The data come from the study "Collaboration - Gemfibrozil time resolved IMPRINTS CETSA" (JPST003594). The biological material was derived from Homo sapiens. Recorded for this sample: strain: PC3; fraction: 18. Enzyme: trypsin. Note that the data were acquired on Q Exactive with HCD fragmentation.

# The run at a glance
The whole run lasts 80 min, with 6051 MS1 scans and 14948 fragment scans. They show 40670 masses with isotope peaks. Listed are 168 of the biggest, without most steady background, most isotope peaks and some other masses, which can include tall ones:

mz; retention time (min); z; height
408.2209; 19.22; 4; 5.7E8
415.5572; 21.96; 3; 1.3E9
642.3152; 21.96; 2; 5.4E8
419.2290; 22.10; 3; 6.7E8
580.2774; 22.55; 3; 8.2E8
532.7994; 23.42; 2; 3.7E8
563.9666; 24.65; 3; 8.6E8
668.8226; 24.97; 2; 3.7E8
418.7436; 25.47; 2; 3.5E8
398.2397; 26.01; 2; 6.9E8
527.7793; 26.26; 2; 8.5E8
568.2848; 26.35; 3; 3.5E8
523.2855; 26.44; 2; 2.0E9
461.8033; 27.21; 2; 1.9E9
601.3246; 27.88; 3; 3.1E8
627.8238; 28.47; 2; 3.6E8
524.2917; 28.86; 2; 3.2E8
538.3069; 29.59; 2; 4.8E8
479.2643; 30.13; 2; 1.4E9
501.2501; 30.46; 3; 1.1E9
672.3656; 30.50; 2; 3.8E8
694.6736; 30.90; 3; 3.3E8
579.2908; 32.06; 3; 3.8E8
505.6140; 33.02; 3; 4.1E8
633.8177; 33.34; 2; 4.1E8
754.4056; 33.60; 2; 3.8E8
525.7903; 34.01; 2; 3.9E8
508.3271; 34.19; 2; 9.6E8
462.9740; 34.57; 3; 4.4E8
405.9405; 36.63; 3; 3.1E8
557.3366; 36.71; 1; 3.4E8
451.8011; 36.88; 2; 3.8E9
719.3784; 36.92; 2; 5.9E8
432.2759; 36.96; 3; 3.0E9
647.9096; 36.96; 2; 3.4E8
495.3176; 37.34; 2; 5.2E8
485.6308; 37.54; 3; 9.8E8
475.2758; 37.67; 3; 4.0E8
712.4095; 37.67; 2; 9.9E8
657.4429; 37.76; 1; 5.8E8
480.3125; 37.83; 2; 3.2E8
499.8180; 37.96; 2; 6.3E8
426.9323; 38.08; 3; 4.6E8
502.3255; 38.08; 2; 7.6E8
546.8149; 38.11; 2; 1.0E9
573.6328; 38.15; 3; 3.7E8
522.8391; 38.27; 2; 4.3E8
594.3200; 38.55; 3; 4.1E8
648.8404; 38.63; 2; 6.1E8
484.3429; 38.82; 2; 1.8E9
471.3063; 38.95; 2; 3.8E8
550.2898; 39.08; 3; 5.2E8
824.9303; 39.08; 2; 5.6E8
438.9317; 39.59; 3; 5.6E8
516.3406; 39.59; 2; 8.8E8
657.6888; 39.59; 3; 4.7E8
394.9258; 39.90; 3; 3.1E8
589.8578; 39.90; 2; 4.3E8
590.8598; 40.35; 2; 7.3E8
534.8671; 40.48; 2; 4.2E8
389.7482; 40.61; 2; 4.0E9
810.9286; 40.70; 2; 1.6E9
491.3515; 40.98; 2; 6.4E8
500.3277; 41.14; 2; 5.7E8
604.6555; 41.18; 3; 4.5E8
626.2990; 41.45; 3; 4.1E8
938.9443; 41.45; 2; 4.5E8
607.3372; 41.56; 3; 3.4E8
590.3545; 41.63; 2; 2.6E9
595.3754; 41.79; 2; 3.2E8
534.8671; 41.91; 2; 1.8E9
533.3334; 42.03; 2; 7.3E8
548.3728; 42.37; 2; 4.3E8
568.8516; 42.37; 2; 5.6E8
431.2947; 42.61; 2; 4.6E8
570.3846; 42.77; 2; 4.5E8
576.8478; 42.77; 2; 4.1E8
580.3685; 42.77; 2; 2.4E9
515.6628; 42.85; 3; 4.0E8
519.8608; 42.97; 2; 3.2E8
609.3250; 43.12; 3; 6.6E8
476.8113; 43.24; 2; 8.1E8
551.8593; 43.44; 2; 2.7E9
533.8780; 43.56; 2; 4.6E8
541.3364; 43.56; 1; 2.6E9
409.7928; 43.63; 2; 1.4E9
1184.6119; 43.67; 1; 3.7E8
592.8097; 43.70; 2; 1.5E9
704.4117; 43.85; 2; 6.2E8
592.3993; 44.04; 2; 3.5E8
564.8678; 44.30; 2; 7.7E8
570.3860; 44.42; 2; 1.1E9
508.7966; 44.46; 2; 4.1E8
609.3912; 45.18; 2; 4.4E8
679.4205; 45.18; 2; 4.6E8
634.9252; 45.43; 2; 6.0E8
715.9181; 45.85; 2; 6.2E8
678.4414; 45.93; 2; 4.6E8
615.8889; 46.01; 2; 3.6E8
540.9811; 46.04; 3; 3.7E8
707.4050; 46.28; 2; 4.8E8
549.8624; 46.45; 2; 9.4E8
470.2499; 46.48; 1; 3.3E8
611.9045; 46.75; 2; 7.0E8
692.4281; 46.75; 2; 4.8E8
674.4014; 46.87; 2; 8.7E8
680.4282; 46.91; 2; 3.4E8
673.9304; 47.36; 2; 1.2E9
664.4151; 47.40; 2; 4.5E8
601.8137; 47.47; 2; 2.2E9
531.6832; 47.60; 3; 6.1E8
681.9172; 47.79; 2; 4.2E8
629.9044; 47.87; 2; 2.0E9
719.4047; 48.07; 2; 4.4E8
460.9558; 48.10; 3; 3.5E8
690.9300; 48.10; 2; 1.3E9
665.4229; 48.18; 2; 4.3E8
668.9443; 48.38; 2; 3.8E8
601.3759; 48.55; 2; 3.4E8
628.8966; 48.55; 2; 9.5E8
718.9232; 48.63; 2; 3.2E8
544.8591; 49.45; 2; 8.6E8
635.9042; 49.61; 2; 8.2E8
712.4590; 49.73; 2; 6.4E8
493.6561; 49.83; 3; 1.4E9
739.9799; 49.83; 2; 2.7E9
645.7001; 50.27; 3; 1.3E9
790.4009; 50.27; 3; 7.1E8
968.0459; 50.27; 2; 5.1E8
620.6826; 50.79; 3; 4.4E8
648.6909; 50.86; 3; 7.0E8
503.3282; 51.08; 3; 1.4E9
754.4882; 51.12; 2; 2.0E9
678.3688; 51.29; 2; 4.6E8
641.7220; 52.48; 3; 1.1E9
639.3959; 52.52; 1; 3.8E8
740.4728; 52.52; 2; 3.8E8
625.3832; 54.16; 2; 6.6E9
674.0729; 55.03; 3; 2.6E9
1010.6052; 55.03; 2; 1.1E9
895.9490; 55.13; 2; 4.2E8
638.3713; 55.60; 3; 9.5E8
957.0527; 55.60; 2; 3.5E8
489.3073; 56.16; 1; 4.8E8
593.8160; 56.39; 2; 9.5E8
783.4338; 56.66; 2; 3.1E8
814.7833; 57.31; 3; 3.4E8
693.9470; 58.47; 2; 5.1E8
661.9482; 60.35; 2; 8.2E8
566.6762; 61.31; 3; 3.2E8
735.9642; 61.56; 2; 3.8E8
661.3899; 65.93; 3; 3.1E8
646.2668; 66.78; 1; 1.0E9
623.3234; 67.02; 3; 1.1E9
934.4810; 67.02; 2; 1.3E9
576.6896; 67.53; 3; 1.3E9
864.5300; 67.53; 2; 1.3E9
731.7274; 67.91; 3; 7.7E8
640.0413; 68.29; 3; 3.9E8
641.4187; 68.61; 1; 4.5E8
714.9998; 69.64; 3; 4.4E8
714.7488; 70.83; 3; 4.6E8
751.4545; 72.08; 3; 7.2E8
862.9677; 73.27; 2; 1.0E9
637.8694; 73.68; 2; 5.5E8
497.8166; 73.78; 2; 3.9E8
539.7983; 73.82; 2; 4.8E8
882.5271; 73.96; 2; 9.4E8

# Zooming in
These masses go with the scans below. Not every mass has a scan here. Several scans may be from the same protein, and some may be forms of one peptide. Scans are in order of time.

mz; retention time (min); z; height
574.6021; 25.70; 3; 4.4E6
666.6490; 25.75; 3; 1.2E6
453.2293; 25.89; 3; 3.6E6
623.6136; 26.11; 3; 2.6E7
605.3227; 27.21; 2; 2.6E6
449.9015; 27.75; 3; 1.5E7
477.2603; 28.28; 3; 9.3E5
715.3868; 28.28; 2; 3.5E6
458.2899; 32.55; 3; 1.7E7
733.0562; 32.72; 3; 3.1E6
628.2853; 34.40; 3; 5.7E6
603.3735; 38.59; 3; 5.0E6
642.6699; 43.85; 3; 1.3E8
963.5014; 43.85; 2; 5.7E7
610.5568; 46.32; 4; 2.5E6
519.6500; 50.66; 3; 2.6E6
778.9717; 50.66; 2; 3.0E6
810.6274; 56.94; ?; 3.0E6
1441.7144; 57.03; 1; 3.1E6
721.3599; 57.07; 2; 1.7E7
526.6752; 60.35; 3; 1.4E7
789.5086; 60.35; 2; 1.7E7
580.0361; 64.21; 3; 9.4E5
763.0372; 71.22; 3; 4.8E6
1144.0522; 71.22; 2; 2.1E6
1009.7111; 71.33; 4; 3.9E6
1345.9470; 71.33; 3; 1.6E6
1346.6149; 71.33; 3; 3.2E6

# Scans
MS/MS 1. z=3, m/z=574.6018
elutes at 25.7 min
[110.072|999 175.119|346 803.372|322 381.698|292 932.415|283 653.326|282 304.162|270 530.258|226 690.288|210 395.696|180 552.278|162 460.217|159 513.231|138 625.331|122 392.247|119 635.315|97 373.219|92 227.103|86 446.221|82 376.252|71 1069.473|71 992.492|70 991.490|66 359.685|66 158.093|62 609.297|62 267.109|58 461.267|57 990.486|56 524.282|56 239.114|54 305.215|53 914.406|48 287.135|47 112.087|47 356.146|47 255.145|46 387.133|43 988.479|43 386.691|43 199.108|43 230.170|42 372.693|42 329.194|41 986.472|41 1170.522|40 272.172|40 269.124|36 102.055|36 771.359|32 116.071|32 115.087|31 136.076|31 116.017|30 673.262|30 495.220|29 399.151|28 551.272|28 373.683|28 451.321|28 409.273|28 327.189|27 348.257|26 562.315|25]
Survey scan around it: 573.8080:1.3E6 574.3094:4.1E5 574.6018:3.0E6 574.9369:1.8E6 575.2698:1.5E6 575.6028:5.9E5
Likeliest peptide: (+304.21)-SC(+57.02)THELC(+57.02)PEER [almost certain, 99%]
Source protein: Nck-associated protein 1 (NCKAP1, Q9Y2A7)
Interpreted peaks:
y1: 175.119
y2: 304.162
y4: 530.258
y5: 690.288
y6: 803.372
y7: 932.415
y8: 1069.473
y9: 1170.522
b1: 392.247
b2: 552.278
b3: 653.326
b4^2: 395.696
b5^2: 460.217
y1-17: 158.093
y2-17: 287.135
y4-17: 513.231
y5-17: 673.262
y7-18: 914.406
b3-18: 635.315
b4-18^2: 386.691
a2: 524.282
a3: 625.331
PE-28 internal: 199.108
PE internal: 227.103
TH internal: 239.114
HE internal: 267.109
PEE internal: 356.146
C(+57.02)PE internal: 387.133
imm E: 102.055
imm H: 110.072
imm R-17: 112.087
intact tag: 305.215

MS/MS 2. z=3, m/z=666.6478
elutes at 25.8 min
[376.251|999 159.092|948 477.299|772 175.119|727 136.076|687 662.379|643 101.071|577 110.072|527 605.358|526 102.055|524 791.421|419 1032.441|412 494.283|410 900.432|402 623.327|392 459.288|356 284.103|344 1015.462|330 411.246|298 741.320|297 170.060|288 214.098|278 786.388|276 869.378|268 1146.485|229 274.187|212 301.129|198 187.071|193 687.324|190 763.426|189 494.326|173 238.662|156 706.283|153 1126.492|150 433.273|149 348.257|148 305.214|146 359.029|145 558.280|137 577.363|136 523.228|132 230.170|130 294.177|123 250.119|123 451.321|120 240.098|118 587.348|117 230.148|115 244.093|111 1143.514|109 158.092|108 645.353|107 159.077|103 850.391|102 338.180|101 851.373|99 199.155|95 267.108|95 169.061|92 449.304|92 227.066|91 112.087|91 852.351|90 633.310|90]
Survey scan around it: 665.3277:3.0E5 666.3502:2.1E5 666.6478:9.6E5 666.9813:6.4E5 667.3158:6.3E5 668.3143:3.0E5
Likeliest peptide: (+304.21)-ATQGEQDNYEM(+15.99)HVR [almost certain, 99%]
Source protein: Mediator of RNA polymerase II transcription subunit 22 (MED22, Q15528)
Interpreted peaks:
y1: 175.119
y2: 274.187
y3: 411.246
y4: 558.280
y5: 687.324
y6: 850.391
b1: 376.251
b2: 477.299
b3: 605.358
b4: 662.379
b5: 791.421
y1-17: 158.092
y4-64: 494.283
y5-64: 623.327
y6-64: 786.388
y7-64: 900.432
y8-64: 1015.462
y9-64: 1143.514
b2-18: 459.288
b3-18: 587.348
b4-17: 645.353
a1: 348.257
a2: 449.304
a3: 577.363
a5: 763.426
GE-28 internal: 159.077
GE-18 internal: 169.061
GE internal: 187.071
QD internal: 244.093
imm Q: 101.071
imm E: 102.055
imm H: 110.072
imm R-17: 112.087
imm Y: 136.076
intact tag: 305.214

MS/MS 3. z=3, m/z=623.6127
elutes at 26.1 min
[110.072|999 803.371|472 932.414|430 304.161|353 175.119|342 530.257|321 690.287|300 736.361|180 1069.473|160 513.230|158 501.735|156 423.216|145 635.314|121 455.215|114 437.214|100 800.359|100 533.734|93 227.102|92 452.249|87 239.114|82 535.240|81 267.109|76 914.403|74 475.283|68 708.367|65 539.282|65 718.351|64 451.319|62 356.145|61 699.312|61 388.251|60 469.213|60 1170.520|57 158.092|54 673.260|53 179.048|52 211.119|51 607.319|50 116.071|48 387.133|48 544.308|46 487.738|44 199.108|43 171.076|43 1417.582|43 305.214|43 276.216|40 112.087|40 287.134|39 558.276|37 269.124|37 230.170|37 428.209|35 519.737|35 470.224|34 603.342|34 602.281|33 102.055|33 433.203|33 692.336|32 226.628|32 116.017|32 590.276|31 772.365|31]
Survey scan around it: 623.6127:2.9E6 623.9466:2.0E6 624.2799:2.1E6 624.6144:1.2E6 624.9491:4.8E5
Against scan 1, the neutral mass is about 147.03 Da heavier. The peaks in common include that scan's y1, y2, y4, y5, y6, y7, y8 and y9. Shifted by that mass, divided by the ion's charge: scan 1's b1 to 539.282 (b2 here), b2 to 699.312 (b3 here), b3 to 800.359 (b4 here), b4^2 to 469.213 (b5^2 here), b5^2 to 533.734 (b6^2 here).
Likeliest peptide: (+304.21)-M(+15.99)SC(+57.02)THELC(+57.02)PEER [almost certain, 99%]
Source protein: Nck-associated protein 1 (NCKAP1, Q9Y2A7)
Interpreted peaks:
y1: 175.119
y2: 304.161
y3: 433.203
y4: 530.257
y5: 690.287
y6: 803.371
y7: 932.414
y8: 1069.473
y8^2: 535.240
y9: 1170.520
y11: 1417.582
b1: 452.249
b2: 539.282
b3: 699.312
b4: 800.359
b5^2: 469.213
b6^2: 533.734
b7^2: 590.276
y1-17: 158.092
y2-17: 287.134
y4-17: 513.230
y5-17: 673.260
y7-18: 914.403
b2-64: 475.283
b3-64: 635.314
b4-64: 736.361
a4: 772.365
prec-64^3: 602.281
PE-28 internal: 199.108
TH-28 internal: 211.119
PE internal: 227.102
TH internal: 239.114
HE internal: 267.109
PEE internal: 356.145
C(+57.02)PE internal: 387.133
imm E: 102.055
imm H: 110.072
imm R-17: 112.087
intact tag: 305.214

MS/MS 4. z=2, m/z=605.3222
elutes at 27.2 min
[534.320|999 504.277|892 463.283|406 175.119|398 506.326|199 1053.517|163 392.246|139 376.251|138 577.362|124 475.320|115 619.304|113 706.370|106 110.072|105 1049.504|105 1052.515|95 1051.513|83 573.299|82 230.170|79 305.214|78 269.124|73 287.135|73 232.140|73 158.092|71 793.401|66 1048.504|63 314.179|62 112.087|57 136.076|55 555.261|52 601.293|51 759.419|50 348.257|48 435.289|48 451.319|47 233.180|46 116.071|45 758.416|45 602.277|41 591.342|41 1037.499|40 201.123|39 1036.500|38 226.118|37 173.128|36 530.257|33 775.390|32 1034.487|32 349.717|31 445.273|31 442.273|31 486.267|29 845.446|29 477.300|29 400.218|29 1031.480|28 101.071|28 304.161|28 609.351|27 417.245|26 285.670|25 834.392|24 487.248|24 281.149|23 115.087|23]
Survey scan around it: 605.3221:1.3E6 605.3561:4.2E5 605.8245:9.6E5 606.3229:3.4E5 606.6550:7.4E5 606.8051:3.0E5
Likeliest peptide: (+304.21)-ATNN(+0.98)SLER [almost certain, 99%]
Source protein: Ubiquitin carboxyl-terminal hydrolase 5 (USP5, P45974)
Interpreted peaks:
y1: 175.119
y2: 304.161
y3: 417.245
y4: 504.277
y5: 619.304
y7: 834.392
b1: 376.251
b2: 477.300
b3: 591.342
b4: 706.370
b5: 793.401
y1-17: 158.092
y2-17: 287.135
y3-17: 400.218
y4-18: 486.267
y4-17: 487.248
y5-18: 601.293
y5-17: 602.277
b5-18: 775.390
a1: 348.257
imm R-17: 112.087
intact tag: 305.214

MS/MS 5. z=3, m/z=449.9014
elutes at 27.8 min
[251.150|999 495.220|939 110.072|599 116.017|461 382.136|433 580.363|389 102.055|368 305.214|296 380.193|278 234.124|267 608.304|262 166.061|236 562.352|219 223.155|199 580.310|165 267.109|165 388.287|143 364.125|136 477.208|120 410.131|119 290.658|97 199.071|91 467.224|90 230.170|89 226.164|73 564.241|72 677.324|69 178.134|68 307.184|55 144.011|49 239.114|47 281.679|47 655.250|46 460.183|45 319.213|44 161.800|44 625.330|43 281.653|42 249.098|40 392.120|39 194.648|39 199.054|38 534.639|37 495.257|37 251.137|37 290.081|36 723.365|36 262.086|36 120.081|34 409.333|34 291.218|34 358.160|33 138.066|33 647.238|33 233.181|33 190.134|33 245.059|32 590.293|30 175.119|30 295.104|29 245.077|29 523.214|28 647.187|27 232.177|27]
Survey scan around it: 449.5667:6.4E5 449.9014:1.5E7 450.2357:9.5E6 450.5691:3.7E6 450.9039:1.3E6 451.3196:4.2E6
Likeliest peptide: LHEDLC(+57.02)EK(+304.21) [almost certain, 99%]
Source protein: Leucine-rich repeat-containing protein 47 (LRRC47, Q8N1G4)
Interpreted peaks:
y1^2: 226.164
y2: 580.363
b2: 251.150
b3: 380.193
b4: 495.220
b5: 608.304
y2-18: 562.352
y2-18^2: 281.679
y3-17: 723.365
b4-18: 477.208
b5-18: 590.293
a2: 223.155
a4: 467.224
a5: 580.310
HE-28 internal: 239.114
ED internal: 245.077
HE-18 internal: 249.098
C(+57.02)E-28 internal: 262.086
HE internal: 267.109
C(+57.02)E internal: 290.081
EDL internal: 358.160
HED-18 internal: 364.125
HED internal: 382.136
imm E: 102.055
imm H: 110.072
intact tag: 305.214

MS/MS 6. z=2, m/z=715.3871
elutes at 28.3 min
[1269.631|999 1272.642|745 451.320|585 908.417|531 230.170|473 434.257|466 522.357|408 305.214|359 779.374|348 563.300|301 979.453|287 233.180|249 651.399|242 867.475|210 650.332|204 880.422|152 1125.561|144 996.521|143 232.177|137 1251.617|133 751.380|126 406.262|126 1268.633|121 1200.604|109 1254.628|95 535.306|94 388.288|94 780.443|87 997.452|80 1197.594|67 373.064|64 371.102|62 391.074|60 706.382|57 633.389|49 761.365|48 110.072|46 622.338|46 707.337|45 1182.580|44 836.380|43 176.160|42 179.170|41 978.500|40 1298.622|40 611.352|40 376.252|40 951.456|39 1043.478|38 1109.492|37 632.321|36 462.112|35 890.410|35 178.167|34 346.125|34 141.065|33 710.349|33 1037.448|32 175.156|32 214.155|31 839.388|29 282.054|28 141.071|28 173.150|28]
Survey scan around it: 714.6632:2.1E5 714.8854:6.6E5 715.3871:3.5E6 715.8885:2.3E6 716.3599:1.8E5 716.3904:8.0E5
Likeliest peptide: (+304.21)-EESEEAK(+304.21) [almost certain, 99%]
Source protein: Neurofilament light polypeptide (NEFL, P07196) (or a close relative)
Interpreted peaks:
y1: 451.320
y2: 522.357
y3: 651.399
y4: 780.443
y5: 867.475
y6: 996.521
b1: 434.257
b2: 563.300
b3: 650.332
b4: 779.374
b5: 908.417
b6: 979.453
y3-18: 633.389
y6-18: 978.500
b3-18: 632.321
b4-18: 761.365
b5-18: 890.410
a1: 406.262
a2: 535.306
a3: 622.338
a4: 751.380
a5: 880.422
a6: 951.456
prec-18^2: 706.382
ESE internal: 346.125
intact tag: 305.214

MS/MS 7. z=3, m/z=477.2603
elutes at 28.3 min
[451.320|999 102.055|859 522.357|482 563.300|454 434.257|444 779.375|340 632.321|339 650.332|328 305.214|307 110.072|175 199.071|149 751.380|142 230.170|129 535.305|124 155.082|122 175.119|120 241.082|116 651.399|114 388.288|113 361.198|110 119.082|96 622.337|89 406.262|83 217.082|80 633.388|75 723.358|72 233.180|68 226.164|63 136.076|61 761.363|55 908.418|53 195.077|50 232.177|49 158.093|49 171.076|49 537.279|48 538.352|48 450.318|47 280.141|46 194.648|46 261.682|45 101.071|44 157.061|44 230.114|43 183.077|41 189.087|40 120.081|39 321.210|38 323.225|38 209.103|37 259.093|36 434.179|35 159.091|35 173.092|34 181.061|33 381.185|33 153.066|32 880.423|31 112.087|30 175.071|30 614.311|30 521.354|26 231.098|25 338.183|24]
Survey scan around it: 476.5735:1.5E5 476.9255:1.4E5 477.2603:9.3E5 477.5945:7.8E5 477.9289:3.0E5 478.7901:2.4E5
Same neutral mass as scan 6, at another charge and at about the same time. Shared peaks include scan 6's b1, b2, b3, b4, b5, y1, y2 and y3.
Likeliest peptide: (+304.21)-EESEEAK(+304.21) [almost certain, 99%]
Source protein: Neurofilament light polypeptide (NEFL, P07196) (or a close relative)
Interpreted peaks:
y1: 451.320
y1^2: 226.164
y2: 522.357
y2^2: 261.682
y3: 651.399
b1: 434.257
b2: 563.300
b3: 650.332
b4: 779.375
b5: 908.418
y3-18: 633.388
b3-18: 632.321
b4-18: 761.363
a1: 406.262
a2: 535.305
a3: 622.337
a4: 751.380
a5: 880.423
ES-28 internal: 189.087
ES-18 internal: 199.071
ES internal: 217.082
EE-28 internal: 231.098
EE-18 internal: 241.082
EE internal: 259.093
imm E: 102.055
intact tag: 305.214

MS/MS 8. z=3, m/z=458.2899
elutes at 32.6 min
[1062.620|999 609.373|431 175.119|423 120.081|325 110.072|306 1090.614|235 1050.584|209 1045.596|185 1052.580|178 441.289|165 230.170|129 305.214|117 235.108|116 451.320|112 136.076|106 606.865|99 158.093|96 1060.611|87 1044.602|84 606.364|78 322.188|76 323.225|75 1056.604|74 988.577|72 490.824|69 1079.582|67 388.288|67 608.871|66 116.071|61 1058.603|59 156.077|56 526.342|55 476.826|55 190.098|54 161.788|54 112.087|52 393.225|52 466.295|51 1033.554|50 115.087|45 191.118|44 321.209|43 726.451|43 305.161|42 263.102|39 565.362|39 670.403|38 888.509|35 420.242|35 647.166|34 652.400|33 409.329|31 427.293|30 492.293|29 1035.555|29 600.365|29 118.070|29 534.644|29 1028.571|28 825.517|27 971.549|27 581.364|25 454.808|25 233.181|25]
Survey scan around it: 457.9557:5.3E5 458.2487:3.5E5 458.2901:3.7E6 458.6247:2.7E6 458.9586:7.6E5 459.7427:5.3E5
Likeliest peptide: (+304.21)-SGK(+304.21)VAFR [almost certain, 98%]
Source protein: Fascin (FSCN1, Q16658)
Interpreted peaks:
y1: 175.119
y2: 322.188
y3: 393.225
y4: 492.293
b3^2: 441.289
b4^2: 490.824
b5^2: 526.342
y1-17: 158.093
y2-17: 305.161
imm R-17: 112.087
imm F: 120.081
intact tag: 305.214

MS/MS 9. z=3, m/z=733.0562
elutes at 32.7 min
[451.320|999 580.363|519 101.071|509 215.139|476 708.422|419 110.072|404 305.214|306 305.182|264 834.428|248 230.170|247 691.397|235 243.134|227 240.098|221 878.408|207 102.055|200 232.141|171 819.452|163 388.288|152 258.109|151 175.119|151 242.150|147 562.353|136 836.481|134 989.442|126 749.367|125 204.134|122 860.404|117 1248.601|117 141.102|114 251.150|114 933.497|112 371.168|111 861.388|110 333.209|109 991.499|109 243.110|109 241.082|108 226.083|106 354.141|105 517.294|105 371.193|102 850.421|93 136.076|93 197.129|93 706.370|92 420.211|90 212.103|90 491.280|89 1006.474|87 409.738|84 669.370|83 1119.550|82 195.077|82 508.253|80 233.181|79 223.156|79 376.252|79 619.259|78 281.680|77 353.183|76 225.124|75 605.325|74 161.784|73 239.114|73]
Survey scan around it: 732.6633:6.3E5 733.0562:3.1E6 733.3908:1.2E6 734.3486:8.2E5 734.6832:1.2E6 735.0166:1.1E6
Likeliest peptide: LEQNQQHLQELQQEK(+304.21) [almost certain, 99%]
Source protein: Lys-63-specific deubiquitinase BRCC36 (BRCC3, P46736)
Interpreted peaks:
y1: 451.320
y2: 580.363
y3: 708.422
y4: 836.481
b2: 243.134
b3: 371.193
b7: 878.408
b8: 991.499
b9: 1119.550
b10: 1248.601
y2-18: 562.353
y2-18^2: 281.680
y3-17: 691.397
y4-17: 819.452
y4-18^2: 409.738
b2-18: 225.124
b3-18: 353.183
b7-18: 860.404
b7-17: 861.388
a2: 215.139
a7: 850.421
HL-28 internal: 223.156
EQ-18 internal: 240.098
LQ internal: 242.150
QN internal: 243.110
HL internal: 251.150
EQ internal: 258.109
QNQ internal: 371.168
HLQE internal: 508.253
imm Q: 101.071
imm E: 102.055
imm H: 110.072
intact tag: 305.214

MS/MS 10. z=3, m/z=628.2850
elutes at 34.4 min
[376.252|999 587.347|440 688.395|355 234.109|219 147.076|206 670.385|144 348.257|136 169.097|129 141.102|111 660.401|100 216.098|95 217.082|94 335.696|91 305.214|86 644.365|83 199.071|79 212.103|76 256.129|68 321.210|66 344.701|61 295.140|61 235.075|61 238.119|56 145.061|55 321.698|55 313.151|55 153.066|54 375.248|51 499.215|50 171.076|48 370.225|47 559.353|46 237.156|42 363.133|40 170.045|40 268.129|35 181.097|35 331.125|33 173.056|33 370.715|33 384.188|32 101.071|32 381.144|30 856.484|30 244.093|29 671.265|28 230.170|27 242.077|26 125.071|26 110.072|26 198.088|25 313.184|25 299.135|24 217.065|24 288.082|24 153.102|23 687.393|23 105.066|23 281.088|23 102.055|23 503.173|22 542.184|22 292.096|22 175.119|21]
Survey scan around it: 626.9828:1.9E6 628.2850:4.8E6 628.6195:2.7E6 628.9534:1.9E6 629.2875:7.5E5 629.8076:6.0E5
Likeliest peptide: unknown

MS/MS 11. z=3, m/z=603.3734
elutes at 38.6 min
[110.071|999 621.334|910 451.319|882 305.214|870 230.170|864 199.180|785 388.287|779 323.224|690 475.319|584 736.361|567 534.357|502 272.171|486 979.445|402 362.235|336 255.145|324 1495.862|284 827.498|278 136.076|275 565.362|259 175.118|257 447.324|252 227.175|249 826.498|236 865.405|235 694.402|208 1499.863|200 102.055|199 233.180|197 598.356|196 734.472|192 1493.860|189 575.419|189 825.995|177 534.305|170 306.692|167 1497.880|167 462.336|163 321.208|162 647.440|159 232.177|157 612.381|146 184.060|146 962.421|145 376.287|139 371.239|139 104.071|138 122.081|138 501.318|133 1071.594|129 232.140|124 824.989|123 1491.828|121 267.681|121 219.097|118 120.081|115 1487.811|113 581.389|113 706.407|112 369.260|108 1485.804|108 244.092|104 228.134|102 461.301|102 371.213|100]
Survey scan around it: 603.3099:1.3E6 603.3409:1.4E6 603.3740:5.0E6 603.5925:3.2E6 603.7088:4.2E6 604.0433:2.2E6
Likeliest peptide: (+304.21)-K(+304.21)YTLENK(+304.21) [highly likely, 90%]
Source protein: Leucine-rich repeat-containing protein 47 (LRRC47, Q8N1G4)
Interpreted peaks:
y1: 451.319
y2: 565.362
y3: 694.402
y6: 1071.594
b1^2: 369.260
b3^2: 501.318
imm E: 102.055
imm Y: 136.076
intact tag: 305.214

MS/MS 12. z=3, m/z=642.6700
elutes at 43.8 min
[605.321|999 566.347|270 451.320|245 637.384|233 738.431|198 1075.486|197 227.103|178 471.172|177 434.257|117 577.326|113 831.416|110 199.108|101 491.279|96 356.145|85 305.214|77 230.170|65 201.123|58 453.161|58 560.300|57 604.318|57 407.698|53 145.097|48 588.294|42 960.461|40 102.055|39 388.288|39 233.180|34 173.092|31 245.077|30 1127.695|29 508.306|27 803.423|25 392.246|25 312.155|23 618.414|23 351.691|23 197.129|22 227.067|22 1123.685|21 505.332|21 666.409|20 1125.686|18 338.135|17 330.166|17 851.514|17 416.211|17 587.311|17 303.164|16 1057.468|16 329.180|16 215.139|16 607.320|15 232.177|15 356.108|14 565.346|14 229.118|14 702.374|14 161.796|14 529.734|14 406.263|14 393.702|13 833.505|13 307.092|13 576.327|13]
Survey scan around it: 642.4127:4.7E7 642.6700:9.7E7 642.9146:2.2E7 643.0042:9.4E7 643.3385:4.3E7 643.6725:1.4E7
Likeliest peptide: (+304.21)-EGNPEEDLTADK(+304.21) [almost certain, 99%]
Source protein: Macrophage-capping protein (CAPG, P40121)
Interpreted peaks:
y1: 451.320
y2: 566.347
y3: 637.384
y4: 738.431
y5: 851.514
b1: 434.257
b2: 491.279
b3: 605.321
b4: 702.374
b5: 831.416
b6: 960.461
b7: 1075.486
y5-18: 833.505
b3-18: 587.311
b3-17: 588.294
b7-18: 1057.468
a1: 406.263
a3: 577.326
a5: 803.423
TA-28 internal: 145.097
TA internal: 173.092
LT-18 internal: 197.129
PE-28 internal: 199.108
DL-28 internal: 201.123
LT internal: 215.139
ED-18 internal: 227.067
PE internal: 227.103
DL internal: 229.118
ED internal: 245.077
DLT-18 internal: 312.155
DLT internal: 330.166
PEE-18 internal: 338.135
PEE internal: 356.145
PEED internal: 471.172
imm E: 102.055
intact tag: 305.214

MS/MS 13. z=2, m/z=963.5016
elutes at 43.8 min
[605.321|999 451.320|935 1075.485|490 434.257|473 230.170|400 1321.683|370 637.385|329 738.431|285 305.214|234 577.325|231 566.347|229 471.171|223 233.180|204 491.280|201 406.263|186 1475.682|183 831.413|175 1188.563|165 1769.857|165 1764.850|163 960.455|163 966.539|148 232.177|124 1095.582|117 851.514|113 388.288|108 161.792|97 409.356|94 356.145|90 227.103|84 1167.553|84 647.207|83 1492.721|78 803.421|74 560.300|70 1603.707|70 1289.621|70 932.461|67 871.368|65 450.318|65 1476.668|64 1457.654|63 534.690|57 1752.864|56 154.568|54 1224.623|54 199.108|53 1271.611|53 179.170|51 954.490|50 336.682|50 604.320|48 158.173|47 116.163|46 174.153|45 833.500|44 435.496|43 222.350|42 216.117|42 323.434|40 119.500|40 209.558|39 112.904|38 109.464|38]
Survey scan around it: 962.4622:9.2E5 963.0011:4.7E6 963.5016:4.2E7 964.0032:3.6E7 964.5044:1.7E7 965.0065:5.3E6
Same neutral mass as scan 12, in a different charge state and at about the same time. Recurring here: scan 12's b5, b6, b7, y1, y2, y3, y4 and y5.
Likeliest peptide: (+304.21)-EGNPEEDLTADK(+304.21) [almost certain, 99%]
Source protein: Macrophage-capping protein (CAPG, P40121)
Interpreted peaks:
y1: 451.320
y2: 566.347
y3: 637.385
y4: 738.431
y5: 851.514
y6: 966.539
y7: 1095.582
y8: 1224.623
y9: 1321.683
y11: 1492.721
b1: 434.257
b2: 491.280
b3: 605.321
b5: 831.413
b6: 960.455
b7: 1075.485
b8: 1188.563
b9: 1289.621
b11: 1475.682
y5-18: 833.500
b9-18: 1271.611
b11-18: 1457.654
a1: 406.263
a3: 577.325
a5: 803.421
a6: 932.461
prec-18^2: 954.490
PE-28 internal: 199.108
PE internal: 227.103
PEE internal: 356.145
PEED internal: 471.171
intact tag: 305.214

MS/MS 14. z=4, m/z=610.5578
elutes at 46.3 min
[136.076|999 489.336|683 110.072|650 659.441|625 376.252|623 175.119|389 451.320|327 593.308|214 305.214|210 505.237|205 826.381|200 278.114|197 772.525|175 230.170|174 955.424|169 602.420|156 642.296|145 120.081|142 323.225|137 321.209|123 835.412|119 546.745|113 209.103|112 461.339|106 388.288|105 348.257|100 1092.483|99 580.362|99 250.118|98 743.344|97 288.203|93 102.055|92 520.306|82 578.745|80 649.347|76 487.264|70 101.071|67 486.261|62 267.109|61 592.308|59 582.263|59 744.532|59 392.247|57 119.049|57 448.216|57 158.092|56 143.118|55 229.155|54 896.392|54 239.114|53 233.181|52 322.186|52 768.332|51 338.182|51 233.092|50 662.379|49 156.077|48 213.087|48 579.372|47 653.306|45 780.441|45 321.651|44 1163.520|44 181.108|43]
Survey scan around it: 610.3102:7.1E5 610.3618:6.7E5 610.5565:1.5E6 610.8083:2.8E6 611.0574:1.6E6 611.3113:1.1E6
Likeliest peptide: (+304.21)-AIIGLYNYAHEM(+15.99)THGASDR [almost certain, 99%]
Source protein: Nck-associated protein 1 (NCKAP1, Q9Y2A7)
Interpreted peaks:
y1: 175.119
y4: 448.216
y5: 505.237
y6: 642.296
y6^2: 321.651
y7: 743.344
y10^2: 578.745
b1: 376.252
b2: 489.336
b3: 602.420
b4: 659.441
b5: 772.525
y1-17: 158.092
y8-64: 826.381
y9-64: 955.424
y10-64: 1092.483
y10-64^2: 546.745
y11-64: 1163.520
a1: 348.257
a2: 461.339
a5: 744.532
AH-28 internal: 181.108
AH internal: 209.103
TH internal: 239.114
YN-28 internal: 250.118
HE internal: 267.109
YN internal: 278.114
imm E: 102.055
imm H: 110.072
imm Y: 136.076
intact tag: 305.214

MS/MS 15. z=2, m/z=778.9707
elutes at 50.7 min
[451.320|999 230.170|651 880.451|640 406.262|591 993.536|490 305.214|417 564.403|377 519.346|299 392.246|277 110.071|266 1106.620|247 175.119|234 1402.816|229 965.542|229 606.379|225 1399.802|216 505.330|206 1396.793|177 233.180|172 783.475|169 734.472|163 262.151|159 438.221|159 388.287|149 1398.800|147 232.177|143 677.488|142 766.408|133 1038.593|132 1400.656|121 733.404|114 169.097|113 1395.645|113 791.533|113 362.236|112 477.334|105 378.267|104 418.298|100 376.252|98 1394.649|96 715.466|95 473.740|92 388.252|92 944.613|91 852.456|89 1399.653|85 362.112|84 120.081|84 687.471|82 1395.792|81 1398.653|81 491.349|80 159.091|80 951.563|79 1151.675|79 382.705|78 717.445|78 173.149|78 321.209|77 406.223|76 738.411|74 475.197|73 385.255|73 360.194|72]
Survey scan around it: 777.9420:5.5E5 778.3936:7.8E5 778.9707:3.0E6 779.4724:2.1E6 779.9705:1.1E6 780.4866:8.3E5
Likeliest peptide: (+304.21)-TLSC(+57.02)NLLK(+304.21) [almost certain, 99%]
Source protein: Exportin-7 (XPO7, Q9UIA9)
Interpreted peaks:
y1: 451.320
y2: 564.403
y3: 677.488
y4: 791.533
y5: 951.563
y6: 1038.593
y7: 1151.675
b1: 406.262
b2: 519.346
b3: 606.379
b4: 766.408
b5: 880.451
b6: 993.536
b7: 1106.620
a1: 378.267
a2: 491.349
a4: 738.411
a5: 852.456
a6: 965.542
SC(+57.02)N internal: 362.112
LSC(+57.02)N internal: 475.197
intact tag: 305.214

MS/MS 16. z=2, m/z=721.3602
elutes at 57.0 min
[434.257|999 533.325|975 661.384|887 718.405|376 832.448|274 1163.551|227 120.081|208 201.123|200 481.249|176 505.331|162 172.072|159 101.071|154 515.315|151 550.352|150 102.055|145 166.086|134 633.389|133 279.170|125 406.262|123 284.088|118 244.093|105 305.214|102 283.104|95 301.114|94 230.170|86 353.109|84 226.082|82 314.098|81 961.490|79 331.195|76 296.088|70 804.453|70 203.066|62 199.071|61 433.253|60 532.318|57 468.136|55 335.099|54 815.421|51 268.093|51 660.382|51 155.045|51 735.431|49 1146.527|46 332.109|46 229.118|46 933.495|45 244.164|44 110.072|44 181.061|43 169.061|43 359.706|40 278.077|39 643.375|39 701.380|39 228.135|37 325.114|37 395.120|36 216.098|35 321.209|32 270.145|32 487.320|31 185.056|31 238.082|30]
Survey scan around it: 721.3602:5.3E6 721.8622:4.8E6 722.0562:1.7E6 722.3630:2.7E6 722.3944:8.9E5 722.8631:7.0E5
Likeliest peptide: (+304.21)-EVQGNESDLF [almost certain, 99%]
Source protein: Macrophage-capping protein (CAPG, P40121)
Interpreted peaks:
y1: 166.086
y2: 279.170
b1: 434.257
b2: 533.325
b3: 661.384
b4: 718.405
b5: 832.448
b6: 961.490
b8: 1163.551
b2-18: 515.315
b3-18: 643.375
b4-17: 701.380
b5-17: 815.421
b8-17: 1146.527
a1: 406.262
a2: 505.331
a3: 633.389
a5: 804.453
a6: 933.495
GN internal: 172.072
SD-18 internal: 185.056
DL-28 internal: 201.123
SD internal: 203.066
NE-28 internal: 216.098
NE-18 internal: 226.082
VQ internal: 228.135
DL internal: 229.118
NE internal: 244.093
GNE-18 internal: 283.104
GNE internal: 301.114
ESD-18 internal: 314.098
ESD internal: 332.109
imm Q: 101.071
imm E: 102.055
imm F: 120.081
intact tag: 305.214

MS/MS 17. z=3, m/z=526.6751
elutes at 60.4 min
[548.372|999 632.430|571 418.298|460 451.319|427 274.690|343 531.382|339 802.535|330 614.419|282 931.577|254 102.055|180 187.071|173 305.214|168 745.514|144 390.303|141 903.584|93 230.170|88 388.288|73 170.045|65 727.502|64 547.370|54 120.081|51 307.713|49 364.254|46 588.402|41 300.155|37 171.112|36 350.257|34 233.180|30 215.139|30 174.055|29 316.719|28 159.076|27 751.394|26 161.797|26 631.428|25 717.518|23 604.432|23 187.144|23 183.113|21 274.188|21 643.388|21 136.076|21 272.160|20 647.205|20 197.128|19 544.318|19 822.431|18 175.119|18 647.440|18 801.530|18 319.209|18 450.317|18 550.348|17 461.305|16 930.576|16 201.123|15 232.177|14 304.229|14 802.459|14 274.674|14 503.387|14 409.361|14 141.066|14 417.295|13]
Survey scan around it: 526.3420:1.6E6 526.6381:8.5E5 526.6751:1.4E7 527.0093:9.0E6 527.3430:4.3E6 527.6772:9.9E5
Likeliest peptide: (+304.21)-ILTLGEVPK(+304.21) [almost certain, 99%]
Source protein: Exportin-7 (XPO7, Q9UIA9)
Interpreted peaks:
y1: 451.319
y2: 548.372
y2^2: 274.690
y3: 647.440
b1: 418.298
b2: 531.382
b3: 632.430
b4: 745.514
b5: 802.535
b6: 931.577
b3-18: 614.419
b4-18: 727.502
a1: 390.303
a2: 503.387
a3: 604.432
a4: 717.518
a6: 903.584
GE-28 internal: 159.076
LG internal: 171.112
GE internal: 187.071
LT-28 internal: 187.144
VP internal: 197.128
LT internal: 215.139
TLG internal: 272.160
LGE internal: 300.155
imm E: 102.055
intact tag: 305.214

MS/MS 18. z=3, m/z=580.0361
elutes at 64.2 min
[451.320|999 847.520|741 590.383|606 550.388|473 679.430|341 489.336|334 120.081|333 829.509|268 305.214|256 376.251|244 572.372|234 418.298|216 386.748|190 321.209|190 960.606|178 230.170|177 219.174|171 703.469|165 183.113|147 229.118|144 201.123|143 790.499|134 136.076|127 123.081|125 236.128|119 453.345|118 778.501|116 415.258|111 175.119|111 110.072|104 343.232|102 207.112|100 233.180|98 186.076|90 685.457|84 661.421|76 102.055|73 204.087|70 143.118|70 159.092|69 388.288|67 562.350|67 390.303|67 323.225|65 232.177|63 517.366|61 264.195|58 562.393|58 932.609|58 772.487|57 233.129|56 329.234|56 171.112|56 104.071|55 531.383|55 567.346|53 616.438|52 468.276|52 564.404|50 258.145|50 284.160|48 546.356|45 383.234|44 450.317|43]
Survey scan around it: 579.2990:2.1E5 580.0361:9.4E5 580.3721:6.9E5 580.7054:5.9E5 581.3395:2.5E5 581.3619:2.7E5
Likeliest peptide: (+304.21)-ALTLSGLVEVK(+304.21) [almost certain, 99%]
Source protein: Anamorsin (CIAPIN1, Q6FI81)
Interpreted peaks:
y1: 451.320
y2: 550.388
y3: 679.430
y4: 778.501
b1: 376.251
b2: 489.336
b3: 590.383
b4: 703.469
b5: 790.499
b6: 847.520
b7: 960.606
y3-18: 661.421
b3-18: 572.372
b4-18: 685.457
b5-18: 772.487
b6-18: 829.509
a3: 562.393
a7: 932.609
GL-28 internal: 143.118
GL internal: 171.112
LS-18 internal: 183.113
LS internal: 201.123
VE internal: 229.118
LSG internal: 258.145
imm E: 102.055
intact tag: 305.214

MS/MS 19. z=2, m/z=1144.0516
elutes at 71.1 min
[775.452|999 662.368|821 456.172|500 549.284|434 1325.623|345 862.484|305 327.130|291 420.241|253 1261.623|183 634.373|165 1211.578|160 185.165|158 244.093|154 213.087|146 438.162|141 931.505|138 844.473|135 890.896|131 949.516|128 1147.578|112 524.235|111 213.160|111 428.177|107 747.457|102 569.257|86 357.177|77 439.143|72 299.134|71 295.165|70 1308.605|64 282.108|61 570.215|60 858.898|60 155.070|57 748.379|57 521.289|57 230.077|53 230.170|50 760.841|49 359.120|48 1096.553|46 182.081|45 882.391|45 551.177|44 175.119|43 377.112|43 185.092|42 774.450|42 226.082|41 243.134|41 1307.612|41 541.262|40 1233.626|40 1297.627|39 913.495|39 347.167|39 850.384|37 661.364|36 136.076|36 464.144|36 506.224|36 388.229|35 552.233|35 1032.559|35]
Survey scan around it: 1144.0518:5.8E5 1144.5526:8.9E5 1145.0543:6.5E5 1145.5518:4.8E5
Likeliest peptide: (+304.21)-DEIISSM(+15.99)DNPDNEIVLY [almost certain, 99%]
Source protein: NEDD8-activating enzyme E1 regulatory subunit (NAE1, Q13564)
Interpreted peaks:
y1: 182.081
y2: 295.165
b1: 420.241
b2: 549.284
b3: 662.368
b4: 775.452
b5: 862.484
b6: 949.516
b7: 1096.553
b8: 1211.578
b9: 1325.623
b5-18: 844.473
b6-18: 931.505
b7-64: 1032.559
b8-64: 1147.578
b9-64: 1261.623
b9-18: 1307.612
b9-17: 1308.605
a2: 521.289
a3: 634.373
a4: 747.457
a9: 1297.627
PD-28 internal: 185.092
IV-28 internal: 185.165
PD internal: 213.087
IV internal: 213.160
NE-18 internal: 226.082
DN internal: 230.077
EI internal: 243.134
NE internal: 244.093
DNP internal: 327.130
NEI internal: 357.177
DNE internal: 359.120
M(+15.99)DN internal: 377.112
PDNE internal: 456.172
SM(+15.99)DN internal: 464.144
PDNEI internal: 569.257
imm Y: 136.076

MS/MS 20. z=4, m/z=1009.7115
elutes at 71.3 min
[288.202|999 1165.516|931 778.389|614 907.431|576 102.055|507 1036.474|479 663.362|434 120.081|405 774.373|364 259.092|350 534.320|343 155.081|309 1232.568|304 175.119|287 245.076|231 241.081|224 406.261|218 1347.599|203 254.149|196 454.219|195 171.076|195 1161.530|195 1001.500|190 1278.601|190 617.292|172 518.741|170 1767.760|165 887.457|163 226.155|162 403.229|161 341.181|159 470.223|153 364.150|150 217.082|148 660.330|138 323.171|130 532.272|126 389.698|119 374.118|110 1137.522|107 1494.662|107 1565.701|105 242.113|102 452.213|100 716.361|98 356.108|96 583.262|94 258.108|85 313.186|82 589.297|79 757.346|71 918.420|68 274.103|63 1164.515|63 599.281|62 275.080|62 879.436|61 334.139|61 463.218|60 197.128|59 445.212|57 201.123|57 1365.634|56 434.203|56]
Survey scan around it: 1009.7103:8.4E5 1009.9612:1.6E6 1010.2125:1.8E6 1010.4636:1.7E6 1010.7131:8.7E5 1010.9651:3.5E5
Likeliest peptide: (+304.21)-TQEDEEEISTSPGVSEFVSDAFDAC(+57.02)NLNQEDLR [almost certain, 99%]
Source protein: Synapse-associated protein 1 (SYAP1, Q96A49)
Interpreted peaks:
y1: 175.119
y2: 288.202
y3: 403.229
y4: 532.272
y5: 660.330
y6: 774.373
y7: 887.457
y8: 1001.500
y9: 1161.530
y10: 1232.568
y11: 1347.599
y12: 1494.662
y13: 1565.701
y15: 1767.760
b1: 406.261
b2: 534.320
b3: 663.362
b4: 778.389
b5: 907.431
b6: 1036.474
b7: 1165.516
b8: 1278.601
b9: 1365.634
y6-17: 757.346
a5: 879.436
a7: 1137.522
PG internal: 155.081
IS internal: 201.123
SE internal: 217.082
EE-18 internal: 241.081
SPG internal: 242.113
ED internal: 245.076
PGV internal: 254.149
QE internal: 258.108
EE internal: 259.092
SDA internal: 274.103
C(+57.02)N internal: 275.080
DAF internal: 334.139
SPGV internal: 341.181
EDE-18 internal: 356.108
SEF internal: 364.150
EDE internal: 374.118
VSEF internal: 463.218
PGVSE internal: 470.223
PGVSEF internal: 617.292
imm E: 102.055
imm F: 120.081

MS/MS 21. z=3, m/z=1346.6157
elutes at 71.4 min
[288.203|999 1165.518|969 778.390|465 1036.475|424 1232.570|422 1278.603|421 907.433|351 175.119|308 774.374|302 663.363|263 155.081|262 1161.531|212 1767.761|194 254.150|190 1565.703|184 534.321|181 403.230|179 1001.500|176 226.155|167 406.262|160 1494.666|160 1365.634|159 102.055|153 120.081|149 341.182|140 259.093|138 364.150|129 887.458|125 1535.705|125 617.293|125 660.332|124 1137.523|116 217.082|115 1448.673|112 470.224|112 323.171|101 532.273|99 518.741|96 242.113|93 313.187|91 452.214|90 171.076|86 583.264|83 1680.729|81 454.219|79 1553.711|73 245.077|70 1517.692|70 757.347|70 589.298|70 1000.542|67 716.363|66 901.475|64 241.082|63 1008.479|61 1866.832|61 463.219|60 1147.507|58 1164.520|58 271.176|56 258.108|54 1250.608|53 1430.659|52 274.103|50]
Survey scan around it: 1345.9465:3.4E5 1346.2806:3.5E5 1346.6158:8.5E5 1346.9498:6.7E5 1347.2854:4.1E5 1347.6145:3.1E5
Likeliest peptide: (+304.21)-TQEDEEEISTSPGVSEFVSDAFDAC(+57.02)NLNQEDLR via the M+2 peak [almost certain, 99%]
Source protein: Synapse-associated protein 1 (SYAP1, Q96A49)
Interpreted peaks:
y1: 175.119
y2: 288.203
y3: 403.230
y4: 532.273
y5: 660.332
y6: 774.374
y7: 887.458
y8: 1001.500
y9: 1161.531
y10: 1232.570
y12: 1494.666
y13: 1565.703
y14: 1680.729
y15: 1767.761
y16: 1866.832
b1: 406.262
b2: 534.321
b3: 663.363
b4: 778.390
b5: 907.433
b6: 1036.475
b7: 1165.518
b8: 1278.603
b9: 1365.634
b11: 1553.711
y2-17: 271.176
y6-17: 757.347
b7-18: 1147.507
b10-18: 1448.673
b11-18: 1535.705
a6: 1008.479
a7: 1137.523
a8: 1250.608
PG internal: 155.081
SE internal: 217.082
EE-18 internal: 241.082
SPG internal: 242.113
ED internal: 245.077
PGV internal: 254.150
QE internal: 258.108
EE internal: 259.093
SDA internal: 274.103
SPGV internal: 341.182
SEF internal: 364.150
VSEF internal: 463.219
PGVSE internal: 470.224
PGVSEF internal: 617.293
imm E: 102.055
imm F: 120.081

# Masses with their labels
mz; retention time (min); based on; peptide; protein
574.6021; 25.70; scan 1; (+304.21)-SC(+57.02)THELC(+57.02)PEER; NCKAP1
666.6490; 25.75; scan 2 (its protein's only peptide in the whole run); (+304.21)-ATQGEQDNYEM(+15.99)HVR; MED22 (rests on one peptide)
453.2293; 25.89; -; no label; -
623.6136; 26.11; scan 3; (+304.21)-M(+15.99)SC(+57.02)THELC(+57.02)PEER; NCKAP1
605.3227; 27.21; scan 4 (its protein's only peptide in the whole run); (+304.21)-ATNN(+0.98)SLER; USP5 (rests on one peptide)
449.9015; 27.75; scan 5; LHEDLC(+57.02)EK(+304.21); LRRC47
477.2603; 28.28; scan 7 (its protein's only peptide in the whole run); (+304.21)-EESEEAK(+304.21); NEFL (or a close relative) (rests on one peptide)
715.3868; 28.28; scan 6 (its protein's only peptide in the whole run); (+304.21)-EESEEAK(+304.21); NEFL (or a close relative) (rests on one peptide)
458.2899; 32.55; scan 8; (+304.21)-SGK(+304.21)VAFR; FSCN1
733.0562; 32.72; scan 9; LEQNQQHLQELQQEK(+304.21); BRCC3
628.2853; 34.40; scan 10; no label; -
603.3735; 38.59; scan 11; (+304.21)-K(+304.21)YTLENK(+304.21); LRRC47
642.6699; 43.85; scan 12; (+304.21)-EGNPEEDLTADK(+304.21); CAPG
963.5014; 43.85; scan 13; (+304.21)-EGNPEEDLTADK(+304.21); CAPG
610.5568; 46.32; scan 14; (+304.21)-AIIGLYNYAHEM(+15.99)THGASDR; NCKAP1
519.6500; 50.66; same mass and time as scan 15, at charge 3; (+304.21)-TLSC(+57.02)NLLK(+304.21); XPO7
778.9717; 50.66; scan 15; (+304.21)-TLSC(+57.02)NLLK(+304.21); XPO7
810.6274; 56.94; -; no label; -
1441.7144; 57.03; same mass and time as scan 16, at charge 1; (+304.21)-EVQGNESDLF; CAPG
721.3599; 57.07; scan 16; (+304.21)-EVQGNESDLF; CAPG
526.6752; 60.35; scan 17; (+304.21)-ILTLGEVPK(+304.21); XPO7
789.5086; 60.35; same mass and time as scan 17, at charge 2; (+304.21)-ILTLGEVPK(+304.21); XPO7
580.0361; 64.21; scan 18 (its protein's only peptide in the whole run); (+304.21)-ALTLSGLVEVK(+304.21); CIAPIN1 (rests on one peptide)
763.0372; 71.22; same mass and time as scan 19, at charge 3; (+304.21)-DEIISSM(+15.99)DNPDNEIVLY; NAE1
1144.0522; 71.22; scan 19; (+304.21)-DEIISSM(+15.99)DNPDNEIVLY; NAE1
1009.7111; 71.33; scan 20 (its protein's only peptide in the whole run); (+304.21)-TQEDEEEISTSPGVSEFVSDAFDAC(+57.02)NLNQEDLR; SYAP1 (rests on one peptide)
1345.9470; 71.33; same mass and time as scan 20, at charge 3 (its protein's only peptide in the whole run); (+304.21)-TQEDEEEISTSPGVSEFVSDAFDAC(+57.02)NLNQEDLR; SYAP1 (rests on one peptide)
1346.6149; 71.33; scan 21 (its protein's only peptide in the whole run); (+304.21)-TQEDEEEISTSPGVSEFVSDAFDAC(+57.02)NLNQEDLR via the M+2 peak; SYAP1 (rests on one peptide)

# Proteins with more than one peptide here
- Scans 1, 3 and 14: 3 peptides of Nck-associated protein 1 (NCKAP1, Q9Y2A7). These scans cover residues 155-173 and 577-588 of its 1128 residues.
- Scans 5 and 11: 2 peptides of Leucine-rich repeat-containing protein 47 (LRRC47, Q8N1G4). These scans cover residues 362-369 and 508-514 of its 583 residues.
- Scans 12, 13 and 16: 2 peptides of Macrophage-capping protein (CAPG, P40121). These scans cover residues 97-106 and 232-243 of its 348 residues.
- Scans 15 and 17: 2 peptides of Exportin-7 (XPO7, Q9UIA9). These scans cover residues 191-198 and 813-821 of its 1087 residues.